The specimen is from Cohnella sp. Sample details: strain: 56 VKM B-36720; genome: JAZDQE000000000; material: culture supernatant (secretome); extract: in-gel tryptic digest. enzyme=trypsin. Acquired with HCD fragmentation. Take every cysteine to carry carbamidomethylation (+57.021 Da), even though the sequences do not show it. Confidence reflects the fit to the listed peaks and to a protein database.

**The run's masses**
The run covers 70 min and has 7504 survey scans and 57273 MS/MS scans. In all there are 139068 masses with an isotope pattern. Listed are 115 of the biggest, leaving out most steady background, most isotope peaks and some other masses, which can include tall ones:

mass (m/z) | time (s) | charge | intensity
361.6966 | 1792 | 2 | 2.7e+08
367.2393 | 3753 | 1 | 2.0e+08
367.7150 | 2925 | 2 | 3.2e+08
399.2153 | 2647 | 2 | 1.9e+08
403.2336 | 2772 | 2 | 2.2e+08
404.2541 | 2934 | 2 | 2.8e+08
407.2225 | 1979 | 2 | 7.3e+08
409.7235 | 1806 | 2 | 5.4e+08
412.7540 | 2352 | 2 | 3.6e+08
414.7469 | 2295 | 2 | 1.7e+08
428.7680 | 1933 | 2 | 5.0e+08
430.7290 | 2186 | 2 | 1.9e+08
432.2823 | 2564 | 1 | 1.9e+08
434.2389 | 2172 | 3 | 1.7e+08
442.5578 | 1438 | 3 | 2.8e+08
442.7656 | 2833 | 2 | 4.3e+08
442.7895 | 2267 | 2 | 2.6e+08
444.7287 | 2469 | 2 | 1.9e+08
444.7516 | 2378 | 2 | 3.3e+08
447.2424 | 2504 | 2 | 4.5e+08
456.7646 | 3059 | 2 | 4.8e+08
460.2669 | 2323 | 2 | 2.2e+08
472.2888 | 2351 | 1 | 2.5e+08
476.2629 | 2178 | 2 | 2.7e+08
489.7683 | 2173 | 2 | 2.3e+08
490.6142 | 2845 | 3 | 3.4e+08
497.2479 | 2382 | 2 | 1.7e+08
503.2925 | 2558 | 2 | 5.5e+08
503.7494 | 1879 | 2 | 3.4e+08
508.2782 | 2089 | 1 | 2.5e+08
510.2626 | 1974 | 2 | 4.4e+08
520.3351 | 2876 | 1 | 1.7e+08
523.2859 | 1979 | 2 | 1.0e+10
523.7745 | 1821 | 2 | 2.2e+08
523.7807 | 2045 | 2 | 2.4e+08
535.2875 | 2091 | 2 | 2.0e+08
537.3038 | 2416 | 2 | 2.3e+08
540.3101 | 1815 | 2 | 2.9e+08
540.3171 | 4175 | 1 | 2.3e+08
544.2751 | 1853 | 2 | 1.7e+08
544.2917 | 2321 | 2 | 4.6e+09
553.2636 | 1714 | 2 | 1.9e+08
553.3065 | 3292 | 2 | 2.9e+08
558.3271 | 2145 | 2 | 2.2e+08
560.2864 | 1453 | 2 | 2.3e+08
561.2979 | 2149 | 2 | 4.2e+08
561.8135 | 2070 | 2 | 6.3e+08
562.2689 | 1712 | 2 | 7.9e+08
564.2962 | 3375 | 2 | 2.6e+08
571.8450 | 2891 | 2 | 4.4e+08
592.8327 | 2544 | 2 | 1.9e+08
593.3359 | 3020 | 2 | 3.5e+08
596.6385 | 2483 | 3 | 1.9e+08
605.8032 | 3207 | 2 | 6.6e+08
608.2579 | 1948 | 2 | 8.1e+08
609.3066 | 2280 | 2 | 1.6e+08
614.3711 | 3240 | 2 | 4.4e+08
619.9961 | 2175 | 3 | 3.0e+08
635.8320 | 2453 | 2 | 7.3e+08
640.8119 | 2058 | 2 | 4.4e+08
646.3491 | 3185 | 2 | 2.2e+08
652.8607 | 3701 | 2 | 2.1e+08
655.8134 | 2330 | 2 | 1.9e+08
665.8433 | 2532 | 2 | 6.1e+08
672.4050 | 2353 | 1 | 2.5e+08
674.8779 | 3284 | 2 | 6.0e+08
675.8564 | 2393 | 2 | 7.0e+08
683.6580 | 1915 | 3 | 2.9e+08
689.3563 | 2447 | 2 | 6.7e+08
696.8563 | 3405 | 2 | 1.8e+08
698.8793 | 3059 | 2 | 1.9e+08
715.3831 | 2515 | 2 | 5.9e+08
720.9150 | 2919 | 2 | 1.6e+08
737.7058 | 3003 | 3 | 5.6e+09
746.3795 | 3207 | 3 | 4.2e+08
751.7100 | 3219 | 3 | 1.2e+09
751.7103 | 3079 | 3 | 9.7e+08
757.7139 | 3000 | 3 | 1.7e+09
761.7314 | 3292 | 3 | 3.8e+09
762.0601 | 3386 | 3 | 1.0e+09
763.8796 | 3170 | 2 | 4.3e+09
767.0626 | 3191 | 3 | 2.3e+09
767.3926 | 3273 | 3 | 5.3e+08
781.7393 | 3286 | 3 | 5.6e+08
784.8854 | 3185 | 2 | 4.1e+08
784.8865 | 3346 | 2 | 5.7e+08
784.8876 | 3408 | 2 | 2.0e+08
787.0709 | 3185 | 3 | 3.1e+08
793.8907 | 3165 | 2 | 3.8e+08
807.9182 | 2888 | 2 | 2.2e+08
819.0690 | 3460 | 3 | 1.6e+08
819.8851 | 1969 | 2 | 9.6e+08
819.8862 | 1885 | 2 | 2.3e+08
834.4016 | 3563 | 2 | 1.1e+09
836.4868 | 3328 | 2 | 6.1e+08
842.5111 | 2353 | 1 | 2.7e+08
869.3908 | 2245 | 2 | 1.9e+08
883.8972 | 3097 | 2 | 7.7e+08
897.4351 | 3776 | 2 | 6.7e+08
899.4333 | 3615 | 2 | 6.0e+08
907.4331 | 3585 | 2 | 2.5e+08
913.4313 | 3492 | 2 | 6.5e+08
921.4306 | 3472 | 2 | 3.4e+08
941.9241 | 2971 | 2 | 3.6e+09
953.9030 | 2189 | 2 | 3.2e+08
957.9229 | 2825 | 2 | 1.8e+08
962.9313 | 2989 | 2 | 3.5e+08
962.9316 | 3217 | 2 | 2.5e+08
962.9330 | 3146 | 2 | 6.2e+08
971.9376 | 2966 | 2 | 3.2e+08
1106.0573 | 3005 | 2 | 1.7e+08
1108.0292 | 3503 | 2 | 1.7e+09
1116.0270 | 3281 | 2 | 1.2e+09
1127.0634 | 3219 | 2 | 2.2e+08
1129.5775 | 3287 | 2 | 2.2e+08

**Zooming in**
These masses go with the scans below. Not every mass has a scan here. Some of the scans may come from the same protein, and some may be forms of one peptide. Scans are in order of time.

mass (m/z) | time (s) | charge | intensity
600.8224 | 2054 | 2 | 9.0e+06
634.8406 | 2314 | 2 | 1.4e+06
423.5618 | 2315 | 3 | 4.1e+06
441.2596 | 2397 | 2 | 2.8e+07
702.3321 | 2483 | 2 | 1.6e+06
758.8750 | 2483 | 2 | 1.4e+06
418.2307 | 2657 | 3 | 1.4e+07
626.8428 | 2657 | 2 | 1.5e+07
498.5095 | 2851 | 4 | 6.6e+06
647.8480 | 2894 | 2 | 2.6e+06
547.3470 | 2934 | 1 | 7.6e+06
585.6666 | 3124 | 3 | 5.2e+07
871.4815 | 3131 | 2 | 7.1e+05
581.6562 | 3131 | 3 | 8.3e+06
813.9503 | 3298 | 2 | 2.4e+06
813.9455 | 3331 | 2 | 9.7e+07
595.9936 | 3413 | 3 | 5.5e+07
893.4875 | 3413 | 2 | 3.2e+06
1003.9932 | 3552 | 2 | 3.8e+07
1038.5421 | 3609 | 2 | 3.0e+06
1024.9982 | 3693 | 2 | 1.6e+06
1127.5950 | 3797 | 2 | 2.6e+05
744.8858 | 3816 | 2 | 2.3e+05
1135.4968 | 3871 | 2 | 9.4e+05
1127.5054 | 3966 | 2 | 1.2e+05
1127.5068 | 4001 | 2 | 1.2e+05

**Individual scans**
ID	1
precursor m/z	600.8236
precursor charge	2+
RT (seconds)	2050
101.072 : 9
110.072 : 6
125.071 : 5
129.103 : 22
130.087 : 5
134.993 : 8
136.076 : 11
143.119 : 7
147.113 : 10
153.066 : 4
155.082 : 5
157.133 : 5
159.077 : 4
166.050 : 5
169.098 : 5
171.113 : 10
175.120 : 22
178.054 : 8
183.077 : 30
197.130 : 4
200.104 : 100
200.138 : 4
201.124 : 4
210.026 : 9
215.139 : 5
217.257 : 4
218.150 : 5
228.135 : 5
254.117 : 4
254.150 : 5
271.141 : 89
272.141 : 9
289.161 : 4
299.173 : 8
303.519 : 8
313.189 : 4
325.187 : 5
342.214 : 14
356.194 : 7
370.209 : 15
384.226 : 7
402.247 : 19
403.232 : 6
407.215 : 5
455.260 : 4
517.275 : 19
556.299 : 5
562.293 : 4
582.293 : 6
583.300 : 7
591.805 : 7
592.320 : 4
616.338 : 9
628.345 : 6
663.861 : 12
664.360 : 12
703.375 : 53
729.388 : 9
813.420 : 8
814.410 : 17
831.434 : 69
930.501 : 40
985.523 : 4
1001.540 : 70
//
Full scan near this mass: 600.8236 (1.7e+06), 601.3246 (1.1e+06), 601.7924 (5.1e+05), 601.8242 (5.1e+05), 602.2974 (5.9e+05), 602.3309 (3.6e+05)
Call: no confident match

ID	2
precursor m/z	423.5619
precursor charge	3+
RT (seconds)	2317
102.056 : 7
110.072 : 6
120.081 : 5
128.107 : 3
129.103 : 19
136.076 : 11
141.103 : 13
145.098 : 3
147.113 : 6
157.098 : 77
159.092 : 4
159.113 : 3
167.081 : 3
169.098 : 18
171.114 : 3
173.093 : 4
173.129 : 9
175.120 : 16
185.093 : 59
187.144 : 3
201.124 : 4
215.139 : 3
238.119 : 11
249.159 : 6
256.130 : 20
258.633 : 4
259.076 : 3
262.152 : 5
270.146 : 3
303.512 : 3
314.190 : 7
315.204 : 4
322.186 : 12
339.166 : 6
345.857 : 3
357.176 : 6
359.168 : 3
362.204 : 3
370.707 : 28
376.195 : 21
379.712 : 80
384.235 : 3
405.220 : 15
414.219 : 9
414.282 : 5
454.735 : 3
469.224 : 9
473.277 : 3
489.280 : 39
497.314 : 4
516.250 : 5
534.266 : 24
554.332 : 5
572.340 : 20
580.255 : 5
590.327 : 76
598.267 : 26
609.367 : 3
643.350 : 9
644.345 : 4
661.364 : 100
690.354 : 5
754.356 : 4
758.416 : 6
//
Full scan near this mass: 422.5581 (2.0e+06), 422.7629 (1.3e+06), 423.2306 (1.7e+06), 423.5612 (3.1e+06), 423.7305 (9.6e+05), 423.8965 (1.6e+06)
Call: KSVVTGVEM[+15.9949]FR (0.90)
Ions assigned: {"102.056": "immonium E", "120.081": "immonium F", "175.120": "y1", "249.159": "b5-H2O(2+)", "315.204": "b3", "322.186": "y2", "469.224": "y3", "497.314": "b5-H2O", "534.266": "y4-CH4SO", "554.332": "b6-H2O", "572.340": "b6", "580.255": "y4-H2O", "598.267": "y4", "690.354": "y6-CH4SO", "754.356": "y6"}

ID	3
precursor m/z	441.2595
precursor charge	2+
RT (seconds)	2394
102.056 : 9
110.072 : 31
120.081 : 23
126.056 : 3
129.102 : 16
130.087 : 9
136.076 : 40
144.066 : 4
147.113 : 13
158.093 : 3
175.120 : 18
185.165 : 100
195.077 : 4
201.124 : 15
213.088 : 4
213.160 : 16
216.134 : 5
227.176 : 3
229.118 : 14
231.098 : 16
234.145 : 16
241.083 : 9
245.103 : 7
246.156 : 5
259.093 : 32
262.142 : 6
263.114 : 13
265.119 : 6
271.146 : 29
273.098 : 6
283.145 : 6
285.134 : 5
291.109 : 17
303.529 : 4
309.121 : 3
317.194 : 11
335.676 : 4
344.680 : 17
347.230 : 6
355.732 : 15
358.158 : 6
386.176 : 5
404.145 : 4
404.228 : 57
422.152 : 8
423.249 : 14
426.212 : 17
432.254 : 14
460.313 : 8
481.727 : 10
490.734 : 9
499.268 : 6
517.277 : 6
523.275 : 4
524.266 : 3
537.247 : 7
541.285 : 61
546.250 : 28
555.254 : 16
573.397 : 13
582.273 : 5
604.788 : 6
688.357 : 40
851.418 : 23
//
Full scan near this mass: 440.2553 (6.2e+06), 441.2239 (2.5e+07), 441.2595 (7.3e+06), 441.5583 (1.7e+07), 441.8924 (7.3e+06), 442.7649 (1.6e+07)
Call: [+42.0106]-EHILLSK (0.85)
Ions assigned: {"102.056": "immonium E", "110.072": "immonium H", "129.102": "y1-H2O", "130.087": "y1-NH3", "144.066": "a1", "147.113": "y1", "216.134": "y2-H2O", "234.145": "y2", "291.109": "b2-H2O", "309.121": "b2", "347.230": "y3", "355.732": "y6(2+)", "432.254": "parent-H2O(2+)", "460.313": "y4", "517.277": "b4-H2O", "573.397": "y5"}

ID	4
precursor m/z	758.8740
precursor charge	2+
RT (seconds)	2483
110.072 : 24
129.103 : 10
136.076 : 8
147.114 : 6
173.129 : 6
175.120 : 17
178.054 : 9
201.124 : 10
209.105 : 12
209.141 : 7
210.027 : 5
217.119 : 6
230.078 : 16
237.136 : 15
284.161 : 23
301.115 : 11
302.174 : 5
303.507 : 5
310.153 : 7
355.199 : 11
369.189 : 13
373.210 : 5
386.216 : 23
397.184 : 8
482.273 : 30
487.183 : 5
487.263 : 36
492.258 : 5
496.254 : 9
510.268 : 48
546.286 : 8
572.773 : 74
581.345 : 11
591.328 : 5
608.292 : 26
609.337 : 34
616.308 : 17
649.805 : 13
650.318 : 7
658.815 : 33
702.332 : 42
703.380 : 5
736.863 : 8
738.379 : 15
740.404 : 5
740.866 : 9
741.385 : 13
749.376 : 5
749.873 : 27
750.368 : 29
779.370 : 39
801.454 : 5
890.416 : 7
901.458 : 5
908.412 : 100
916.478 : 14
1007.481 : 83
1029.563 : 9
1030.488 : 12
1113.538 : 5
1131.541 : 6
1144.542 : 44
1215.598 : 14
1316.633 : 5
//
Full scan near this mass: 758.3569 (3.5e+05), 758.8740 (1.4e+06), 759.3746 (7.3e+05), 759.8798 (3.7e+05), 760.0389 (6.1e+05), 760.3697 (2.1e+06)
Call: ISTAHVEYETPNR (0.99)
Ions assigned: {"110.072": "immonium H", "136.076": "immonium Y", "173.129": "a2", "175.120": "y1", "201.124": "b2", "209.105": "internal AH", "209.141": "internal HV-CO", "237.136": "internal HV", "284.161": "b3-H2O", "302.174": "b3", "310.153": "internal TAH", "355.199": "b4-H2O", "369.189": "y3-NH3", "373.210": "b4", "386.216": "y3", "397.184": "internal STAH", "482.273": "a5", "487.263": "y4", "492.258": "b5-H2O", "510.268": "b5", "572.773": "y9(2+)", "581.345": "a6", "591.328": "b6-H2O", "608.292": "y10(2+)", "609.337": "b6", "616.308": "y5", "649.805": "y11-H2O(2+)", "658.815": "y11(2+)", "702.332": "y12(2+)", "738.379": "b7", "749.873": "parent-H2O(2+)", "750.368": "parent-NH3(2+)", "779.370": "y6", "908.412": "y7", "1007.481": "y8", "1030.488": "b9", "1131.541": "b10", "1144.542": "y9", "1316.633": "y11"}

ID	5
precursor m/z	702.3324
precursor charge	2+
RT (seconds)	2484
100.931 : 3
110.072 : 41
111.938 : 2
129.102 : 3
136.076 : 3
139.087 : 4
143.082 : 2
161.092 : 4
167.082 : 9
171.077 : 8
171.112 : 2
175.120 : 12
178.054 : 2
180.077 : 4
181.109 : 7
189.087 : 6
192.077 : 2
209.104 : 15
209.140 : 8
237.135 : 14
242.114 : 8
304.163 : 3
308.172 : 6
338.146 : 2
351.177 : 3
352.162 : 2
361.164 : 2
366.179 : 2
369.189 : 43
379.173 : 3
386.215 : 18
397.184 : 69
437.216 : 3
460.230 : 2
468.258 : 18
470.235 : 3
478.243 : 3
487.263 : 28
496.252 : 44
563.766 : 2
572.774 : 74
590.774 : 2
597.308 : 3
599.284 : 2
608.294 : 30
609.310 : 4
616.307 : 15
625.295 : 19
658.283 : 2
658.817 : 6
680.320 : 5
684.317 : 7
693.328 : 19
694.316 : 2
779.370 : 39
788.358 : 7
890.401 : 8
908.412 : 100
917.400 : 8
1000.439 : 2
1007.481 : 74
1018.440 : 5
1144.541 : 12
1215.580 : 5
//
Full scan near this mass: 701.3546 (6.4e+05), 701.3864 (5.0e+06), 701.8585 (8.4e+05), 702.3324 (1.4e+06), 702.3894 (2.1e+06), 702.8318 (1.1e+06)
Compared with scan 4, the neutral mass is about 113.08 Da lighter. The two peak together, so the shorter may have broken off the longer in the ion source. Shared peaks include that scan's y5, y6, y7, y8, y9, y9(2+), y10(2+) and y11(2+). Shifted by that mass: that scan's b3 to 189.087 (b2 here), b5 to 397.184 (b4 here), b6 to 496.252 (b5 here), b7 to 625.295 (b6 here), b9 to 917.400 (b8 here).
Call: STAHVEYETPNR (0.99)
Ions assigned: {"110.072": "immonium H", "136.076": "immonium Y", "161.092": "a2", "171.077": "b2-H2O", "175.120": "y1", "181.109": "internal AH-CO", "189.087": "b2", "209.104": "internal AH", "209.140": "internal HV-CO", "237.135": "internal HV", "242.114": "b3-H2O", "308.172": "internal AHV", "366.179": "internal HVE", "369.189": "y3-NH3", "379.173": "b4-H2O", "386.215": "y3", "397.184": "b4", "437.216": "internal AHVE", "468.258": "a5", "470.235": "y4-NH3", "478.243": "b5-H2O", "487.263": "y4", "496.252": "b5", "563.766": "y9-H2O(2+)", "572.774": "y9(2+)", "599.284": "y5-NH3", "608.294": "y10(2+)", "616.307": "y5", "625.295": "b6", "658.817": "y11(2+)", "693.328": "parent-H2O(2+)", "779.370": "y6", "788.358": "b7", "890.401": "y7-H2O", "908.412": "y7", "917.400": "b8", "1000.439": "b9-H2O", "1007.481": "y8", "1018.440": "b9", "1144.541": "y9", "1215.580": "y10"}

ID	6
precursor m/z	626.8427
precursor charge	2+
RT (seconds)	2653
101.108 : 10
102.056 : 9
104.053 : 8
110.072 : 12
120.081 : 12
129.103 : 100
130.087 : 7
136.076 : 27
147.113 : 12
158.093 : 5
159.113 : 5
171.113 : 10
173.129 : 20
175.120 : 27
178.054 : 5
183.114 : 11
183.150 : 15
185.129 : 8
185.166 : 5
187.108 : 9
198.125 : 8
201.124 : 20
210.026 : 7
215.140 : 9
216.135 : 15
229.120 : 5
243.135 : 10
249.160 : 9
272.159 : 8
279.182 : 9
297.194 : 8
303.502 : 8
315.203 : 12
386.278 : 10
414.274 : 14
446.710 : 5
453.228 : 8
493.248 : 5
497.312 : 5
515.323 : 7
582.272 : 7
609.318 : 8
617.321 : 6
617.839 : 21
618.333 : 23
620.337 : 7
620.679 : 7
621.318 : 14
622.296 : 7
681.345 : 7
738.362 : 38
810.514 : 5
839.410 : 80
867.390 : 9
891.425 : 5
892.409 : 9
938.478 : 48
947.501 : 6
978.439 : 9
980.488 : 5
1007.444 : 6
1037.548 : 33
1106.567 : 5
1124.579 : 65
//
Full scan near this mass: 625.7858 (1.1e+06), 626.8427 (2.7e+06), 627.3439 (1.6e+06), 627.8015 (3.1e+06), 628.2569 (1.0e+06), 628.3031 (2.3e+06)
Compared with scan 2, this peptide measures about 15.99 Da lighter. Shared peaks include that scan's b3 and y1. Shifted by that mass: that scan's y3 to 453.228, y4 to 582.272, y6 to 738.362.
Call: KSVVTGVEMFR (0.99)
Ions assigned: {"101.108": "a1", "102.056": "immonium E", "104.053": "immonium M", "120.081": "immonium F", "158.093": "y1-NH3", "159.113": "internal SV-CO", "173.129": "internal VT-CO", "175.120": "y1", "183.114": "internal VT-H2O", "187.108": "internal SV", "198.125": "b2-H2O", "201.124": "internal VT", "216.135": "b2", "229.120": "internal VE", "249.160": "b5-H2O(2+)", "297.194": "b3-H2O", "315.203": "b3", "386.278": "a4", "414.274": "b4", "453.228": "y3", "497.312": "b5-H2O", "515.323": "b5", "582.272": "y4", "617.839": "parent-H2O(2+)", "618.333": "parent-NH3(2+)", "681.345": "y5", "738.362": "y6", "839.410": "y7", "938.478": "y8", "1037.548": "y9", "1106.567": "y10-H2O", "1124.579": "y10"}

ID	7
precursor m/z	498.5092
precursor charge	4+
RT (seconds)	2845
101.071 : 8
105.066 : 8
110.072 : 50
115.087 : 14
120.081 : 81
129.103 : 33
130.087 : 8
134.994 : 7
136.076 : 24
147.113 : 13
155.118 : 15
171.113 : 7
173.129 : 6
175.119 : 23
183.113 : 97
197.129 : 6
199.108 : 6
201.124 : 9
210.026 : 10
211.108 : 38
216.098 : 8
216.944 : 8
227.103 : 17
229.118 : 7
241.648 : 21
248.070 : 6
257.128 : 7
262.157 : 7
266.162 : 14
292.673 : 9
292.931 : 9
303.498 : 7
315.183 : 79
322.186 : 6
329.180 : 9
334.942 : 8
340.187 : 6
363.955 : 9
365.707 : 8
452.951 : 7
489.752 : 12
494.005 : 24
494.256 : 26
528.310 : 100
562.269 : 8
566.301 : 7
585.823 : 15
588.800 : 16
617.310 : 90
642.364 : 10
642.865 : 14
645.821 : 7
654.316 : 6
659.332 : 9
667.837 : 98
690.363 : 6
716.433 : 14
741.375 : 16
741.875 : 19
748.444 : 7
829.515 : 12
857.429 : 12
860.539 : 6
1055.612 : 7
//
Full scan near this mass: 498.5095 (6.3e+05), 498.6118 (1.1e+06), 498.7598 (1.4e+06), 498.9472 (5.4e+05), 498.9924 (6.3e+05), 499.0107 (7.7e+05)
Call: HKPFFTGYRPQFYFR (0.99)
Ions assigned: {"101.071": "immonium Q", "110.072": "immonium H", "120.081": "immonium F", "136.076": "immonium Y", "175.119": "y1", "266.162": "b2", "322.186": "y2", "329.180": "b5(2+)", "489.752": "b8(2+)", "494.005": "parent-H2O(4+)", "494.256": "parent-NH3(4+)", "588.800": "y8(2+)", "617.310": "y9(2+)", "659.332": "y10-NH3(2+)", "667.837": "y10(2+)", "741.375": "y11(2+)", "741.875": "y11(2+) 13C", "857.429": "y6"}

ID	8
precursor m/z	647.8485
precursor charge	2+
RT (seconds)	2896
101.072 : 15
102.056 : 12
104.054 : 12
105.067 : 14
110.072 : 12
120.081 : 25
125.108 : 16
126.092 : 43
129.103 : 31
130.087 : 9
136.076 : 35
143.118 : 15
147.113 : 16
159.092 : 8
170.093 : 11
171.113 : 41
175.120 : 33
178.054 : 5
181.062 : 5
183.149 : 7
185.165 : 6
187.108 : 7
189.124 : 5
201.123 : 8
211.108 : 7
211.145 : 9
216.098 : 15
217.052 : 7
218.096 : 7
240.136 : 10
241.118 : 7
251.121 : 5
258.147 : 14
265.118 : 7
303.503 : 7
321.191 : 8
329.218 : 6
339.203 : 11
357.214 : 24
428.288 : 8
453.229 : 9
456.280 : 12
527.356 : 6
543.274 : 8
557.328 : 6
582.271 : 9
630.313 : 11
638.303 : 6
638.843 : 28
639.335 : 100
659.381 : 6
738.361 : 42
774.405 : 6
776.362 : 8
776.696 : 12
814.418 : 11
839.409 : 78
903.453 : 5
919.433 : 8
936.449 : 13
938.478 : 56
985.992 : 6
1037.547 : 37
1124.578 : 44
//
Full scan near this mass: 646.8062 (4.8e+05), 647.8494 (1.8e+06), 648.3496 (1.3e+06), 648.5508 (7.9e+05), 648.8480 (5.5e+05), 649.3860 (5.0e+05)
Against scan 6, this peptide measures about 42.01 Da heavier. Recurring here: scan 6's y1, y3, y4, y6, y7, y8, y9 and y10. Shifted by that mass: scan 6's b2 to 258.147, b3 to 357.214, b4 to 456.280, b5 to 557.328.
Call: [+42.0106]-KSVVTGVEMFR (0.90)
Ions assigned: {"102.056": "immonium E", "104.054": "immonium M", "120.081": "immonium F", "143.118": "a1", "171.113": "b1", "175.120": "y1", "187.108": "internal SV", "201.123": "internal VT", "240.136": "b2-H2O", "241.118": "b2-NH3", "258.147": "b2", "329.218": "a3", "339.203": "b3-H2O", "357.214": "b3", "428.288": "a4", "453.229": "y3", "456.280": "b4", "557.328": "b5", "582.271": "y4", "638.843": "parent-H2O(2+)", "639.335": "parent-NH3(2+)", "738.361": "y6", "839.409": "y7", "938.478": "y8", "1037.547": "y9", "1124.578": "y10"}

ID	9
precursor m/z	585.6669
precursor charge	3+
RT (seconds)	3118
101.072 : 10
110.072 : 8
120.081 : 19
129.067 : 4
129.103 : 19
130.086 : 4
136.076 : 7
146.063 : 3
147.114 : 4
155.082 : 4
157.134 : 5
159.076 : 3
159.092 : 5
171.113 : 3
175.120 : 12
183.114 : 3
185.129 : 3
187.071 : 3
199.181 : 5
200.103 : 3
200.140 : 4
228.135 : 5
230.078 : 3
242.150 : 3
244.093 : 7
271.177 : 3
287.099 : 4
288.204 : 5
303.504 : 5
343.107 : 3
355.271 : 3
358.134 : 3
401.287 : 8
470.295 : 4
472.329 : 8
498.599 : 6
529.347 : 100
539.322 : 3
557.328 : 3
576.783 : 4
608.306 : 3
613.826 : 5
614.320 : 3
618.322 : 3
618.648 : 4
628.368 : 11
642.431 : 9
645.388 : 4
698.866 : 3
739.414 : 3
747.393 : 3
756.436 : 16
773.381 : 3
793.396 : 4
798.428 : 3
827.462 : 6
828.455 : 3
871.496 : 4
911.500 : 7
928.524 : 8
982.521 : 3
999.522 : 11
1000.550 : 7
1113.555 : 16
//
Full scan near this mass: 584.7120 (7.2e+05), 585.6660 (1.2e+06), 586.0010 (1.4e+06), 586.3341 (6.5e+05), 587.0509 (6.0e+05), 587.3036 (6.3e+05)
Call: unassigned

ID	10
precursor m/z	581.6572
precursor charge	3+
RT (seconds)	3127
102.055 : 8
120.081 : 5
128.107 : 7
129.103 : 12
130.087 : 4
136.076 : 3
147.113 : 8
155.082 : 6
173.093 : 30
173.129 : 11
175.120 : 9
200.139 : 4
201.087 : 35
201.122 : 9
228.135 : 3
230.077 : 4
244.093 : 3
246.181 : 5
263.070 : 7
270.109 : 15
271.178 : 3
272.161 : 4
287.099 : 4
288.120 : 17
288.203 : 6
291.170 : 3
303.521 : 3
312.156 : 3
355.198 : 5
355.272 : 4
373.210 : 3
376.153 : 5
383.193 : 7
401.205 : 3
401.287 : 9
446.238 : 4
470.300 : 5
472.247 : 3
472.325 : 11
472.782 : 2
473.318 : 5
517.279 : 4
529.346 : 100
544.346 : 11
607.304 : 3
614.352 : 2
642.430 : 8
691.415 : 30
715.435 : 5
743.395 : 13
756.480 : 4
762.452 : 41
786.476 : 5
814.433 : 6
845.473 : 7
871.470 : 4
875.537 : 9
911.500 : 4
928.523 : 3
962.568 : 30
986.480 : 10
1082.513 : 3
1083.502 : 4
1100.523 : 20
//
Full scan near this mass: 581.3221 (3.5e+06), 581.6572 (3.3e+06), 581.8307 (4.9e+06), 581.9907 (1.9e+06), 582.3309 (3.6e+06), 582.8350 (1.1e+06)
Call: KLLDSAQ[+0.9840]AGDNVGALLR with an M+1 precursor (0.45); else KLLDSAQAGDN[+0.9840]VGALLR with an M+1 precursor (0.40)
Ions assigned, taking the likeliest candidate: {"175.120": "y1", "228.135": "internal VGA", "244.093": "internal AGD", "270.109": "internal SAQ[+0.9840]-H2O", "271.178": "y2-NH3", "287.099": "internal GDN", "288.120": "internal SAQ[+0.9840]", "288.203": "y2", "355.272": "b3", "401.287": "y3", "470.300": "b4", "472.325": "y4", "529.346": "y5", "607.304": "b12(2+)"}

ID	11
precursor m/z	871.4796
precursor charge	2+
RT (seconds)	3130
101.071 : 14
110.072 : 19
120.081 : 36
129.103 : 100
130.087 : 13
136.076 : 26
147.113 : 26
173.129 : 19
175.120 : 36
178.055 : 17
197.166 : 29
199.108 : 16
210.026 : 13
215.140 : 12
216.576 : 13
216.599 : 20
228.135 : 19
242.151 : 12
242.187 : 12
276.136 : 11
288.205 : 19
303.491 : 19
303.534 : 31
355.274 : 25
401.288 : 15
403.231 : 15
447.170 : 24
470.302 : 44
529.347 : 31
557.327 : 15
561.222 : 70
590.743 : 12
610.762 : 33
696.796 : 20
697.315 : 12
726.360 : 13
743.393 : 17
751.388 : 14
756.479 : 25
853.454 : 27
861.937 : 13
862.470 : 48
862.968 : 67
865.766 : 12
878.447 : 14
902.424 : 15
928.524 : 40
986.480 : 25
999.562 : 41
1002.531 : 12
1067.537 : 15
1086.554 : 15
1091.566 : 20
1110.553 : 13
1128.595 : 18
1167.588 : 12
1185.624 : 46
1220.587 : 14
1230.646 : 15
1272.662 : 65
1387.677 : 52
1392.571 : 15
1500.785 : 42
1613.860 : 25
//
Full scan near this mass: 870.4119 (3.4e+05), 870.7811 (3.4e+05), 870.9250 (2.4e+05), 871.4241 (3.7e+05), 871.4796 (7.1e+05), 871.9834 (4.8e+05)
Call: KLLDSAQ[+0.9840]AGDNVGALLR (0.50); else KLLDSAQAGDN[+0.9840]VGALLR (0.40)
Ions assigned, taking the likeliest candidate: {"175.120": "y1", "228.135": "internal VGA", "242.151": "internal GAL", "242.187": "b2", "288.205": "y2", "355.274": "b3", "401.288": "y3", "470.302": "b4", "529.347": "y5", "557.327": "b5", "862.470": "parent-H2O(2+)", "862.968": "parent-NH3(2+)", "1185.624": "y12", "1272.662": "y13", "1387.677": "y14", "1500.785": "y15", "1613.860": "y16"}

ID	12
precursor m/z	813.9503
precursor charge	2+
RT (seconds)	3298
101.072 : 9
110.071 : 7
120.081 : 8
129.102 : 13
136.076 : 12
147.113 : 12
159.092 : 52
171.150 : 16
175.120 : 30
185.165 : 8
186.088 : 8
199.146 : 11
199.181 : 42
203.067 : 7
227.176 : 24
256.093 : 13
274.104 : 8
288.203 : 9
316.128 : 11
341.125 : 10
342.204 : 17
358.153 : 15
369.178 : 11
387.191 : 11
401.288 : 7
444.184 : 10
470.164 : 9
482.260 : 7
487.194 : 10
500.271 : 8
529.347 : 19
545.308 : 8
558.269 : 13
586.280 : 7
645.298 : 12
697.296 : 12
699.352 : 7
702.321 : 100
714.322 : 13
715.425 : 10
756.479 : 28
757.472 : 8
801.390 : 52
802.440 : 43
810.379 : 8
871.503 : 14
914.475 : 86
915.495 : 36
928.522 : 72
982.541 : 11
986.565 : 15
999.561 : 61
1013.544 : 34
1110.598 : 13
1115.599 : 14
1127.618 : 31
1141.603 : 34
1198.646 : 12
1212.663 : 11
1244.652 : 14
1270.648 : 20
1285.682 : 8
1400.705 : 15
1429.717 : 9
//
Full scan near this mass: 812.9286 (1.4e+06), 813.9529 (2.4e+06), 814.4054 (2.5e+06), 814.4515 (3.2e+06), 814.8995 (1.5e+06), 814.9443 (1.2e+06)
Call: unassigned

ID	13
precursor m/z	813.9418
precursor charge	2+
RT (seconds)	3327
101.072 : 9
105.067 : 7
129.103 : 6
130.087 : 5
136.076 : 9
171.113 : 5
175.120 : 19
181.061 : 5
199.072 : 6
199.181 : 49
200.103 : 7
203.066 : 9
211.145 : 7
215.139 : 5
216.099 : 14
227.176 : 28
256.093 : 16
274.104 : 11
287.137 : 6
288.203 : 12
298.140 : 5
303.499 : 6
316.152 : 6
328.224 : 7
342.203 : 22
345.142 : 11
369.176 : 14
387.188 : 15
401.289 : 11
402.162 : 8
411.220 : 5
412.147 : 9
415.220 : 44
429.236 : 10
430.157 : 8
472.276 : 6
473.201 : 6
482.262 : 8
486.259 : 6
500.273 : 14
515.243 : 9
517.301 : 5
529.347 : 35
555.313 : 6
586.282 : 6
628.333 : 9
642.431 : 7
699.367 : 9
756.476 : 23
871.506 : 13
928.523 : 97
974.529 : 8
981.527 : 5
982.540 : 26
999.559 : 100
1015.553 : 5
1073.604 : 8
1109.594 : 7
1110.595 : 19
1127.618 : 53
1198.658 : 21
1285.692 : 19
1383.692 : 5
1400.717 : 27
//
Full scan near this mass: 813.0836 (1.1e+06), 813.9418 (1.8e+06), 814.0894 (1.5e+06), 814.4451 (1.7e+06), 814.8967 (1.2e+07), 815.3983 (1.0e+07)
Call: not identified

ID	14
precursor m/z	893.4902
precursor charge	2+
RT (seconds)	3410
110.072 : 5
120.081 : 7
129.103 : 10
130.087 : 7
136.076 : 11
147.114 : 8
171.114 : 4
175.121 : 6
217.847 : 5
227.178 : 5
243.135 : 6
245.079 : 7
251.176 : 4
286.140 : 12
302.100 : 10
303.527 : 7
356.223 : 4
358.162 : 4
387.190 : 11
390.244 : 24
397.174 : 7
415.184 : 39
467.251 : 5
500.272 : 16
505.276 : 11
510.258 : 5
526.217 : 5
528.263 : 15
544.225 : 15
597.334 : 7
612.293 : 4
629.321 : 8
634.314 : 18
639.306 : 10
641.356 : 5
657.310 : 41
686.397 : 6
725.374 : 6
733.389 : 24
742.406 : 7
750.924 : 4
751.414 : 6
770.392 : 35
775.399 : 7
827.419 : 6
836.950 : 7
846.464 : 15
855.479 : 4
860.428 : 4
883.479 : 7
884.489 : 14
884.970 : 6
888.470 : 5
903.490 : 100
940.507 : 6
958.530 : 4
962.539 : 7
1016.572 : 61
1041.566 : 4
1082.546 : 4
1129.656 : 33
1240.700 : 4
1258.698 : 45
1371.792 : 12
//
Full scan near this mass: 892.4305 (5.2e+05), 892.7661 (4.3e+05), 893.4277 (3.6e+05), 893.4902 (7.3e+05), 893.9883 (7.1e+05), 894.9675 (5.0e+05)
Call: none found

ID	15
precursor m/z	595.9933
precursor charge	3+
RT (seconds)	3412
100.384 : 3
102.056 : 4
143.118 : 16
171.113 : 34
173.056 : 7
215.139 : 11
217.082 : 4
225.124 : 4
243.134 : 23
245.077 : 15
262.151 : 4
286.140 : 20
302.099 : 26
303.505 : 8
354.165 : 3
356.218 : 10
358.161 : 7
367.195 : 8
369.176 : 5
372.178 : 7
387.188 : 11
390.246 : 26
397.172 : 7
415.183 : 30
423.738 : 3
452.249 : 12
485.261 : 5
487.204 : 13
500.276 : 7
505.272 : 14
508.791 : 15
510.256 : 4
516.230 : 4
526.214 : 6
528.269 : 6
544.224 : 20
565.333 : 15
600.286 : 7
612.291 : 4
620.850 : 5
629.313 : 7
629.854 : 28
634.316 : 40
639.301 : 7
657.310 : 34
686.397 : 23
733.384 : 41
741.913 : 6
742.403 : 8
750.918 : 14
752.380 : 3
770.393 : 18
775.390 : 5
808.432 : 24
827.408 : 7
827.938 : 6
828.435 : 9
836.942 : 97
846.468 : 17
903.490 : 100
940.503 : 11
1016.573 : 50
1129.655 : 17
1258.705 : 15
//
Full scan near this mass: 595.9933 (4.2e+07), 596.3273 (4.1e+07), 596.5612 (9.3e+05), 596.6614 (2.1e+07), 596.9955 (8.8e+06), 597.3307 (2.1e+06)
Call: no confident match

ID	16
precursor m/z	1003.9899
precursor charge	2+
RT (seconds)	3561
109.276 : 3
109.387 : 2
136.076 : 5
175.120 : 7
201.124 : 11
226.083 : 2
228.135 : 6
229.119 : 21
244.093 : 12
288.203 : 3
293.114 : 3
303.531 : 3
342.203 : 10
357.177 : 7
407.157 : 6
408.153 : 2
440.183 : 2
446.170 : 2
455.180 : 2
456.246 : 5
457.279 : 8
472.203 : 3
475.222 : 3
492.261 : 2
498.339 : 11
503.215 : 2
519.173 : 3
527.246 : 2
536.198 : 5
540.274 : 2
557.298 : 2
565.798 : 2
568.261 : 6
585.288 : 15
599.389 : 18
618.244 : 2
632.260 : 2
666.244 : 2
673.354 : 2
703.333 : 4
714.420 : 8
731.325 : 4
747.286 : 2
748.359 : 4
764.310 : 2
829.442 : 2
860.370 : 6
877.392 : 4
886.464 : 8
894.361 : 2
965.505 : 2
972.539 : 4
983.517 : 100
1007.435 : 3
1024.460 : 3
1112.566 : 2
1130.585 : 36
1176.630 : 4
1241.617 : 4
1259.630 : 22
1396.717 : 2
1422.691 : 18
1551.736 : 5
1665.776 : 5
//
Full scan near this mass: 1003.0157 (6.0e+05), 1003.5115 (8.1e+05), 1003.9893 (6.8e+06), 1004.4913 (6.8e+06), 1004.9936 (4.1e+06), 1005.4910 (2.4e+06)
Call: DLLNEYEFPGDDTPIIR (0.99)
Ions assigned: {"136.076": "immonium Y", "175.120": "y1", "201.124": "a2", "226.083": "internal NE-H2O", "228.135": "internal LN", "229.119": "b2", "244.093": "internal NE", "288.203": "y2", "293.114": "internal EY", "342.203": "b3", "357.177": "internal LNE", "407.157": "internal NEY", "440.183": "internal YEF", "456.246": "b4", "492.261": "y9(2+)", "498.339": "y4", "536.198": "internal NEYE", "557.298": "a5", "565.798": "y10(2+)", "568.261": "b5-NH3", "585.288": "b5", "599.389": "y5", "703.333": "y12-NH3(2+)", "714.420": "y6", "731.325": "b6-NH3", "748.359": "b6", "829.442": "y7", "860.370": "b7-NH3", "877.392": "b7", "886.464": "y8", "965.505": "y9-H2O", "983.517": "y9", "1007.435": "b8-NH3", "1024.460": "b8", "1112.566": "y10-H2O", "1130.585": "y10", "1241.617": "y11-H2O", "1259.630": "y11", "1422.691": "y12", "1551.736": "y13", "1665.776": "y14"}

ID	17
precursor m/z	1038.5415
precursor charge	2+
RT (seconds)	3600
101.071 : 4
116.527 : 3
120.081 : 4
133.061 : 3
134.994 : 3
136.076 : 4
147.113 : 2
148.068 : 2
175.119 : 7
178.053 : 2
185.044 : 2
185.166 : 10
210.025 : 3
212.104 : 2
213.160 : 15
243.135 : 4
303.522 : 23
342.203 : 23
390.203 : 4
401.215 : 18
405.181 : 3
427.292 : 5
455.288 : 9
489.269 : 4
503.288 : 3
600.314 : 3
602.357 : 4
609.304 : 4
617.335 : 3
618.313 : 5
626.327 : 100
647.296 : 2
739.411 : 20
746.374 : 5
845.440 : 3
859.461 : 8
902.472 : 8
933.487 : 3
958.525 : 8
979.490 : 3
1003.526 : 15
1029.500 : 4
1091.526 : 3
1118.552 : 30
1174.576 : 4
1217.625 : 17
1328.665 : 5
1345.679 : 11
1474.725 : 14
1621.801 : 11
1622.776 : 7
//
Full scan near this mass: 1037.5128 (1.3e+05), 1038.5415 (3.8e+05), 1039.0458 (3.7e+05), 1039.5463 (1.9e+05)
Call: IVELFEQVDTYIPQPER (0.99)
Ions assigned: {"101.071": "immonium Q", "120.081": "immonium F", "136.076": "immonium Y", "175.119": "y1", "185.166": "a2", "213.160": "b2", "243.135": "internal EL", "342.203": "b3", "390.203": "internal ELF", "401.215": "y3", "405.181": "internal FEQ", "427.292": "a4", "455.288": "b4", "489.269": "internal VELF", "600.314": "y10-H2O(2+)", "602.357": "b5", "626.327": "y5", "739.411": "y6", "859.461": "b7", "902.472": "y7", "958.525": "b8", "1003.526": "y8", "1118.552": "y9", "1217.625": "y10", "1345.679": "y11", "1474.725": "y12", "1621.801": "y13"}

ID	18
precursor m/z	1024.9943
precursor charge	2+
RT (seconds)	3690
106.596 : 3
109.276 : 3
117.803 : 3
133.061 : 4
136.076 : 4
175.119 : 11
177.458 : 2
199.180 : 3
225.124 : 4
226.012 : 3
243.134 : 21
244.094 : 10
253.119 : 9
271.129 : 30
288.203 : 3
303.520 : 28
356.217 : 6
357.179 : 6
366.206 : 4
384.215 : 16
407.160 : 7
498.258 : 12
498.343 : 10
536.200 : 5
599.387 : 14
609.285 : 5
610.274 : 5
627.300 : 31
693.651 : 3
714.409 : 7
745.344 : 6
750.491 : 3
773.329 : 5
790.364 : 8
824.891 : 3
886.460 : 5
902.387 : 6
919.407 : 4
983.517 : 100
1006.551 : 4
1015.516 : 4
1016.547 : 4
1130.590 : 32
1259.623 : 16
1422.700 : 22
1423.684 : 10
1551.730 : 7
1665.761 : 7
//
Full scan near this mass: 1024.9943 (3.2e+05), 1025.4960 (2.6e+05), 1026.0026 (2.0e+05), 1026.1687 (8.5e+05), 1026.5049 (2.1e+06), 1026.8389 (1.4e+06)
Compared with scan 16, the neutral mass is about 42.01 Da heavier. The peaks in common include scan 16's y6, y8, y9, y10, y11, y12, y13 and y14. Shifted by that mass: that scan's b2 to 271.129, b3 to 384.215, b4 to 498.258, b5 to 627.300, b6 to 790.364.
Call: [+42.0106]-DLLNEYEFPGDDTPIIR (0.70)
Ions assigned: {"136.076": "immonium Y", "175.119": "y1", "243.134": "a2", "244.094": "internal NE", "253.119": "b2-H2O", "271.129": "b2", "288.203": "y2", "356.217": "a3", "357.179": "internal LNE", "366.206": "b3-H2O", "384.215": "b3", "407.160": "internal NEY", "498.258": "b4", "498.343": "y4", "536.200": "internal NEYE", "599.387": "y5", "609.285": "b5-H2O", "610.274": "b5-NH3", "627.300": "b5", "714.409": "y6", "773.329": "b6-NH3", "790.364": "b6", "824.891": "y14-NH3(2+)", "886.460": "y8", "902.387": "b7-NH3", "919.407": "b7", "983.517": "y9", "1130.590": "y10", "1259.623": "y11", "1422.700": "y12", "1551.730": "y13", "1665.761": "y14"}

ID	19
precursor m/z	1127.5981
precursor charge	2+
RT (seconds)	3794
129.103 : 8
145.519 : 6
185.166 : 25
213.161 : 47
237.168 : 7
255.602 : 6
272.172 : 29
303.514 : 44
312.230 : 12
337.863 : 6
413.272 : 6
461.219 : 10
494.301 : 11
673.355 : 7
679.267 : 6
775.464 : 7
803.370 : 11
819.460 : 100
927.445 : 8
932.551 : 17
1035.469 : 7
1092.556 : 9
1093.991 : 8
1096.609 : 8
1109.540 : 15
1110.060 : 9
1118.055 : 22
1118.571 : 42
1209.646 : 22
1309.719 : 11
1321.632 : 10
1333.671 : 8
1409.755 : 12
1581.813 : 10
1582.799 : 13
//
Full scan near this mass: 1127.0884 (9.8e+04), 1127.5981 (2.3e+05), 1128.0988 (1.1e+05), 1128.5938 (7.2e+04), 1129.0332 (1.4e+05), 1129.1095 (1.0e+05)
Call: VIVTDGSGDTVNYLPLDSFLK with an M+1 precursor (0.90)
Ions assigned: {"129.103": "y1-H2O", "185.166": "a2", "213.161": "b2", "312.230": "b3", "413.272": "b4", "494.301": "y4", "673.355": "internal PLDSFL", "819.460": "y7", "927.445": "b10-H2O", "932.551": "y8", "1118.571": "parent-NH3(2+)", "1209.646": "y10", "1321.632": "b13", "1409.755": "y12", "1581.813": "y14"}

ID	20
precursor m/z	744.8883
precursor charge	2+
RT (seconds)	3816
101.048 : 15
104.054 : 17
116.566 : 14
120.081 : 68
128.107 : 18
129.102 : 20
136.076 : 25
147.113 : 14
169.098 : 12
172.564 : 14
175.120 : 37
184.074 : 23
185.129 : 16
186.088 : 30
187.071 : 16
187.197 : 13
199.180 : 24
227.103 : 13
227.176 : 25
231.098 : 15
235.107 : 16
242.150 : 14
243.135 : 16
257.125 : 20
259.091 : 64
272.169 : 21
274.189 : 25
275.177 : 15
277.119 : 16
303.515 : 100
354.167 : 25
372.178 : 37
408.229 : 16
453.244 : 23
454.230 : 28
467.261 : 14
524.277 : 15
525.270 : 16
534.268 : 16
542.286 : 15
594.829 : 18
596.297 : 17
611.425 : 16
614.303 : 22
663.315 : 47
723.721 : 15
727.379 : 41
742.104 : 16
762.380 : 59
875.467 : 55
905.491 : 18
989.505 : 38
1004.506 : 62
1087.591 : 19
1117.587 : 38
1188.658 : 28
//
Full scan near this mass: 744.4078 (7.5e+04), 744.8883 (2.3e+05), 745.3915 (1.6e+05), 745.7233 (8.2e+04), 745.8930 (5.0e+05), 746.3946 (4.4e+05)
Call: EELLELVEMEVR (0.99)
Ions assigned: {"104.054": "immonium M", "175.120": "y1", "231.098": "a2", "259.091": "b2", "274.189": "y2", "354.167": "b3-H2O", "372.178": "b3", "534.268": "y4", "596.297": "b5-H2O", "614.303": "b5", "663.315": "y5", "727.379": "b6", "762.380": "y6", "875.467": "y7", "1004.506": "y8", "1117.587": "y9"}

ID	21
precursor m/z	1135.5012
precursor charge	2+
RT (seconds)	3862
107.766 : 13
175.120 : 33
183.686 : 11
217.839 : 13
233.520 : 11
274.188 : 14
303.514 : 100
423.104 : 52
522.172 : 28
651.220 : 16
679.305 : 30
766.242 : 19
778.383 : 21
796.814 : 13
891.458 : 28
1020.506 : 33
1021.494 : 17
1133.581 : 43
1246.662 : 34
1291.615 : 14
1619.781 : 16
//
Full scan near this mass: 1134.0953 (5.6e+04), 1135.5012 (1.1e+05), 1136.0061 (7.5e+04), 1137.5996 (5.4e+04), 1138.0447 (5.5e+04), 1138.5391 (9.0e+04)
Call: CDM[+15.9949]VEDEELLELVEM[+15.9949]EVR (0.99)
Ions assigned: {"175.120": "y1", "274.188": "y2", "423.104": "b3", "522.172": "b4", "651.220": "b5", "679.305": "y5", "766.242": "b6", "778.383": "y6", "891.458": "y7", "1020.506": "y8", "1133.581": "y9", "1246.662": "y10", "1619.781": "y13"}

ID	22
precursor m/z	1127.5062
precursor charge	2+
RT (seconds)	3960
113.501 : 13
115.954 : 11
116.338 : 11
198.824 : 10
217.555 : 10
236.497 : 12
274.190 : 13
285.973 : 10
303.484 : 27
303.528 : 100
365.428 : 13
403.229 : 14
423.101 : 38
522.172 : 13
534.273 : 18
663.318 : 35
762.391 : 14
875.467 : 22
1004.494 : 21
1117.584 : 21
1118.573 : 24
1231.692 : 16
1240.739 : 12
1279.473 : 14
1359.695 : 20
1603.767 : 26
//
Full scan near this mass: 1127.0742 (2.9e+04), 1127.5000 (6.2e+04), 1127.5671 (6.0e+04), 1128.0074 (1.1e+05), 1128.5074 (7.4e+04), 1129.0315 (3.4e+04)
Compared with scan 21, this peptide measures about 15.99 Da lighter. Shared peaks include scan 21's b3, b4 and y2. Moved by the same mass: scan 21's y5 to 663.318, y6 to 762.391, y7 to 875.467, y8 to 1004.494, y9 to 1117.584.
Call: CDM[+15.9949]VEDEELLELVEMEVR (0.99)
Ions assigned: {"274.190": "y2", "403.229": "y3", "423.101": "b3", "522.172": "b4", "534.273": "y4", "663.318": "y5", "762.391": "y6", "875.467": "y7", "1004.494": "y8", "1117.584": "y9", "1359.695": "y11", "1603.767": "y13"}

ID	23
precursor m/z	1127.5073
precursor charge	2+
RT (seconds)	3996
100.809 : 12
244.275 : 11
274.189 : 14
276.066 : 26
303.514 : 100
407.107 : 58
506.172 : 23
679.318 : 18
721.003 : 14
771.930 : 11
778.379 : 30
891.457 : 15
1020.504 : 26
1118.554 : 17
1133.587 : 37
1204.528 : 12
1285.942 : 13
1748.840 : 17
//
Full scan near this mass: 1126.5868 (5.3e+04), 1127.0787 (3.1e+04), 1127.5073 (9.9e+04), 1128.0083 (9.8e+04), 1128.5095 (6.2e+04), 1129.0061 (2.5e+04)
Against scan 21, the neutral mass is about 15.99 Da lighter. The peaks in common include scan 21's y2, y5, y6, y7, y8 and y9. Shifted by that mass: that scan's b3 to 407.107, b4 to 506.172.
Call: CDMVEDEELLELVEM[+15.9949]EVR (0.99)
Ions assigned: {"274.189": "y2", "276.066": "b2", "407.107": "b3", "506.172": "b4", "679.318": "y5", "778.379": "y6", "891.457": "y7", "1020.504": "y8", "1133.587": "y9", "1748.840": "y14"}

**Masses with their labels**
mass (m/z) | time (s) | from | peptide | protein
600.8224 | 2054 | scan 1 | unlabelled | -
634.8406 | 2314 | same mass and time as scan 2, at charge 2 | KSVVTGVEM[+15.9949]FR | tuf
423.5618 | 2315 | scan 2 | KSVVTGVEM[+15.9949]FR | tuf
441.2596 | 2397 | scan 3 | [+42.0106]-EHILLSK | tuf
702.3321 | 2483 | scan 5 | STAHVEYETPNR | tuf
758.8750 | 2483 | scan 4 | ISTAHVEYETPNR | tuf
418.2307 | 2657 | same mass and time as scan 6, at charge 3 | KSVVTGVEMFR | tuf
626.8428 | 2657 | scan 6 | KSVVTGVEMFR | tuf
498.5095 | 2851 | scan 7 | HKPFFTGYRPQFYFR | tuf
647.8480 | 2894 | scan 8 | [+42.0106]-KSVVTGVEMFR | tuf
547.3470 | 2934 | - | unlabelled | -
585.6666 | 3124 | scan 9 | unlabelled | -
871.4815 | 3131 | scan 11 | KLLDSAQ[+0.9840]AGDNVGALLR (site uncertain) | tuf
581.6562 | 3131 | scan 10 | KLLDSAQ[+0.9840]AGDNVGALLR with an M+1 precursor (uncertain) | tuf
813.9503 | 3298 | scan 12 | unlabelled | -
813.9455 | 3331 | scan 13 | unlabelled | -
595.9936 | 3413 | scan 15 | unlabelled | -
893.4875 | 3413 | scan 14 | unlabelled | -
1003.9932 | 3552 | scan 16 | DLLNEYEFPGDDTPIIR | tuf
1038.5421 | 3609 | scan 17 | IVELFEQVDTYIPQPER | tuf
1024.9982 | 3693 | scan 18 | [+42.0106]-DLLNEYEFPGDDTPIIR (uncertain) | tuf, if the peptide is right
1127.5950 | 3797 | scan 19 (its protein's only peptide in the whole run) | VIVTDGSGDTVNYLPLDSFLK with an M+1 precursor | hflK (rests on one peptide)
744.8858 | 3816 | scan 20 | EELLELVEMEVR | tuf
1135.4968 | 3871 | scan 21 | CDM[+15.9949]VEDEELLELVEM[+15.9949]EVR | tuf
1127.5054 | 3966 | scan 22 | CDM[+15.9949]VEDEELLELVEMEVR | tuf
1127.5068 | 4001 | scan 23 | CDMVEDEELLELVEM[+15.9949]EVR | tuf

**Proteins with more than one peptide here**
- Scans 2, 3, 4, 5, 6, 7, 8, 10, 11, 16, 17, 20, 21, 22 and 23: 10 peptides of Elongation factor Tu (tuf, A0ABT6T976, Cohnella hashimotonis). These scans cover residues 63-75, 118-124, 138-172, 190-206, 255-282 and 322-336 of its 396 residues. Scan 18 may belong here too.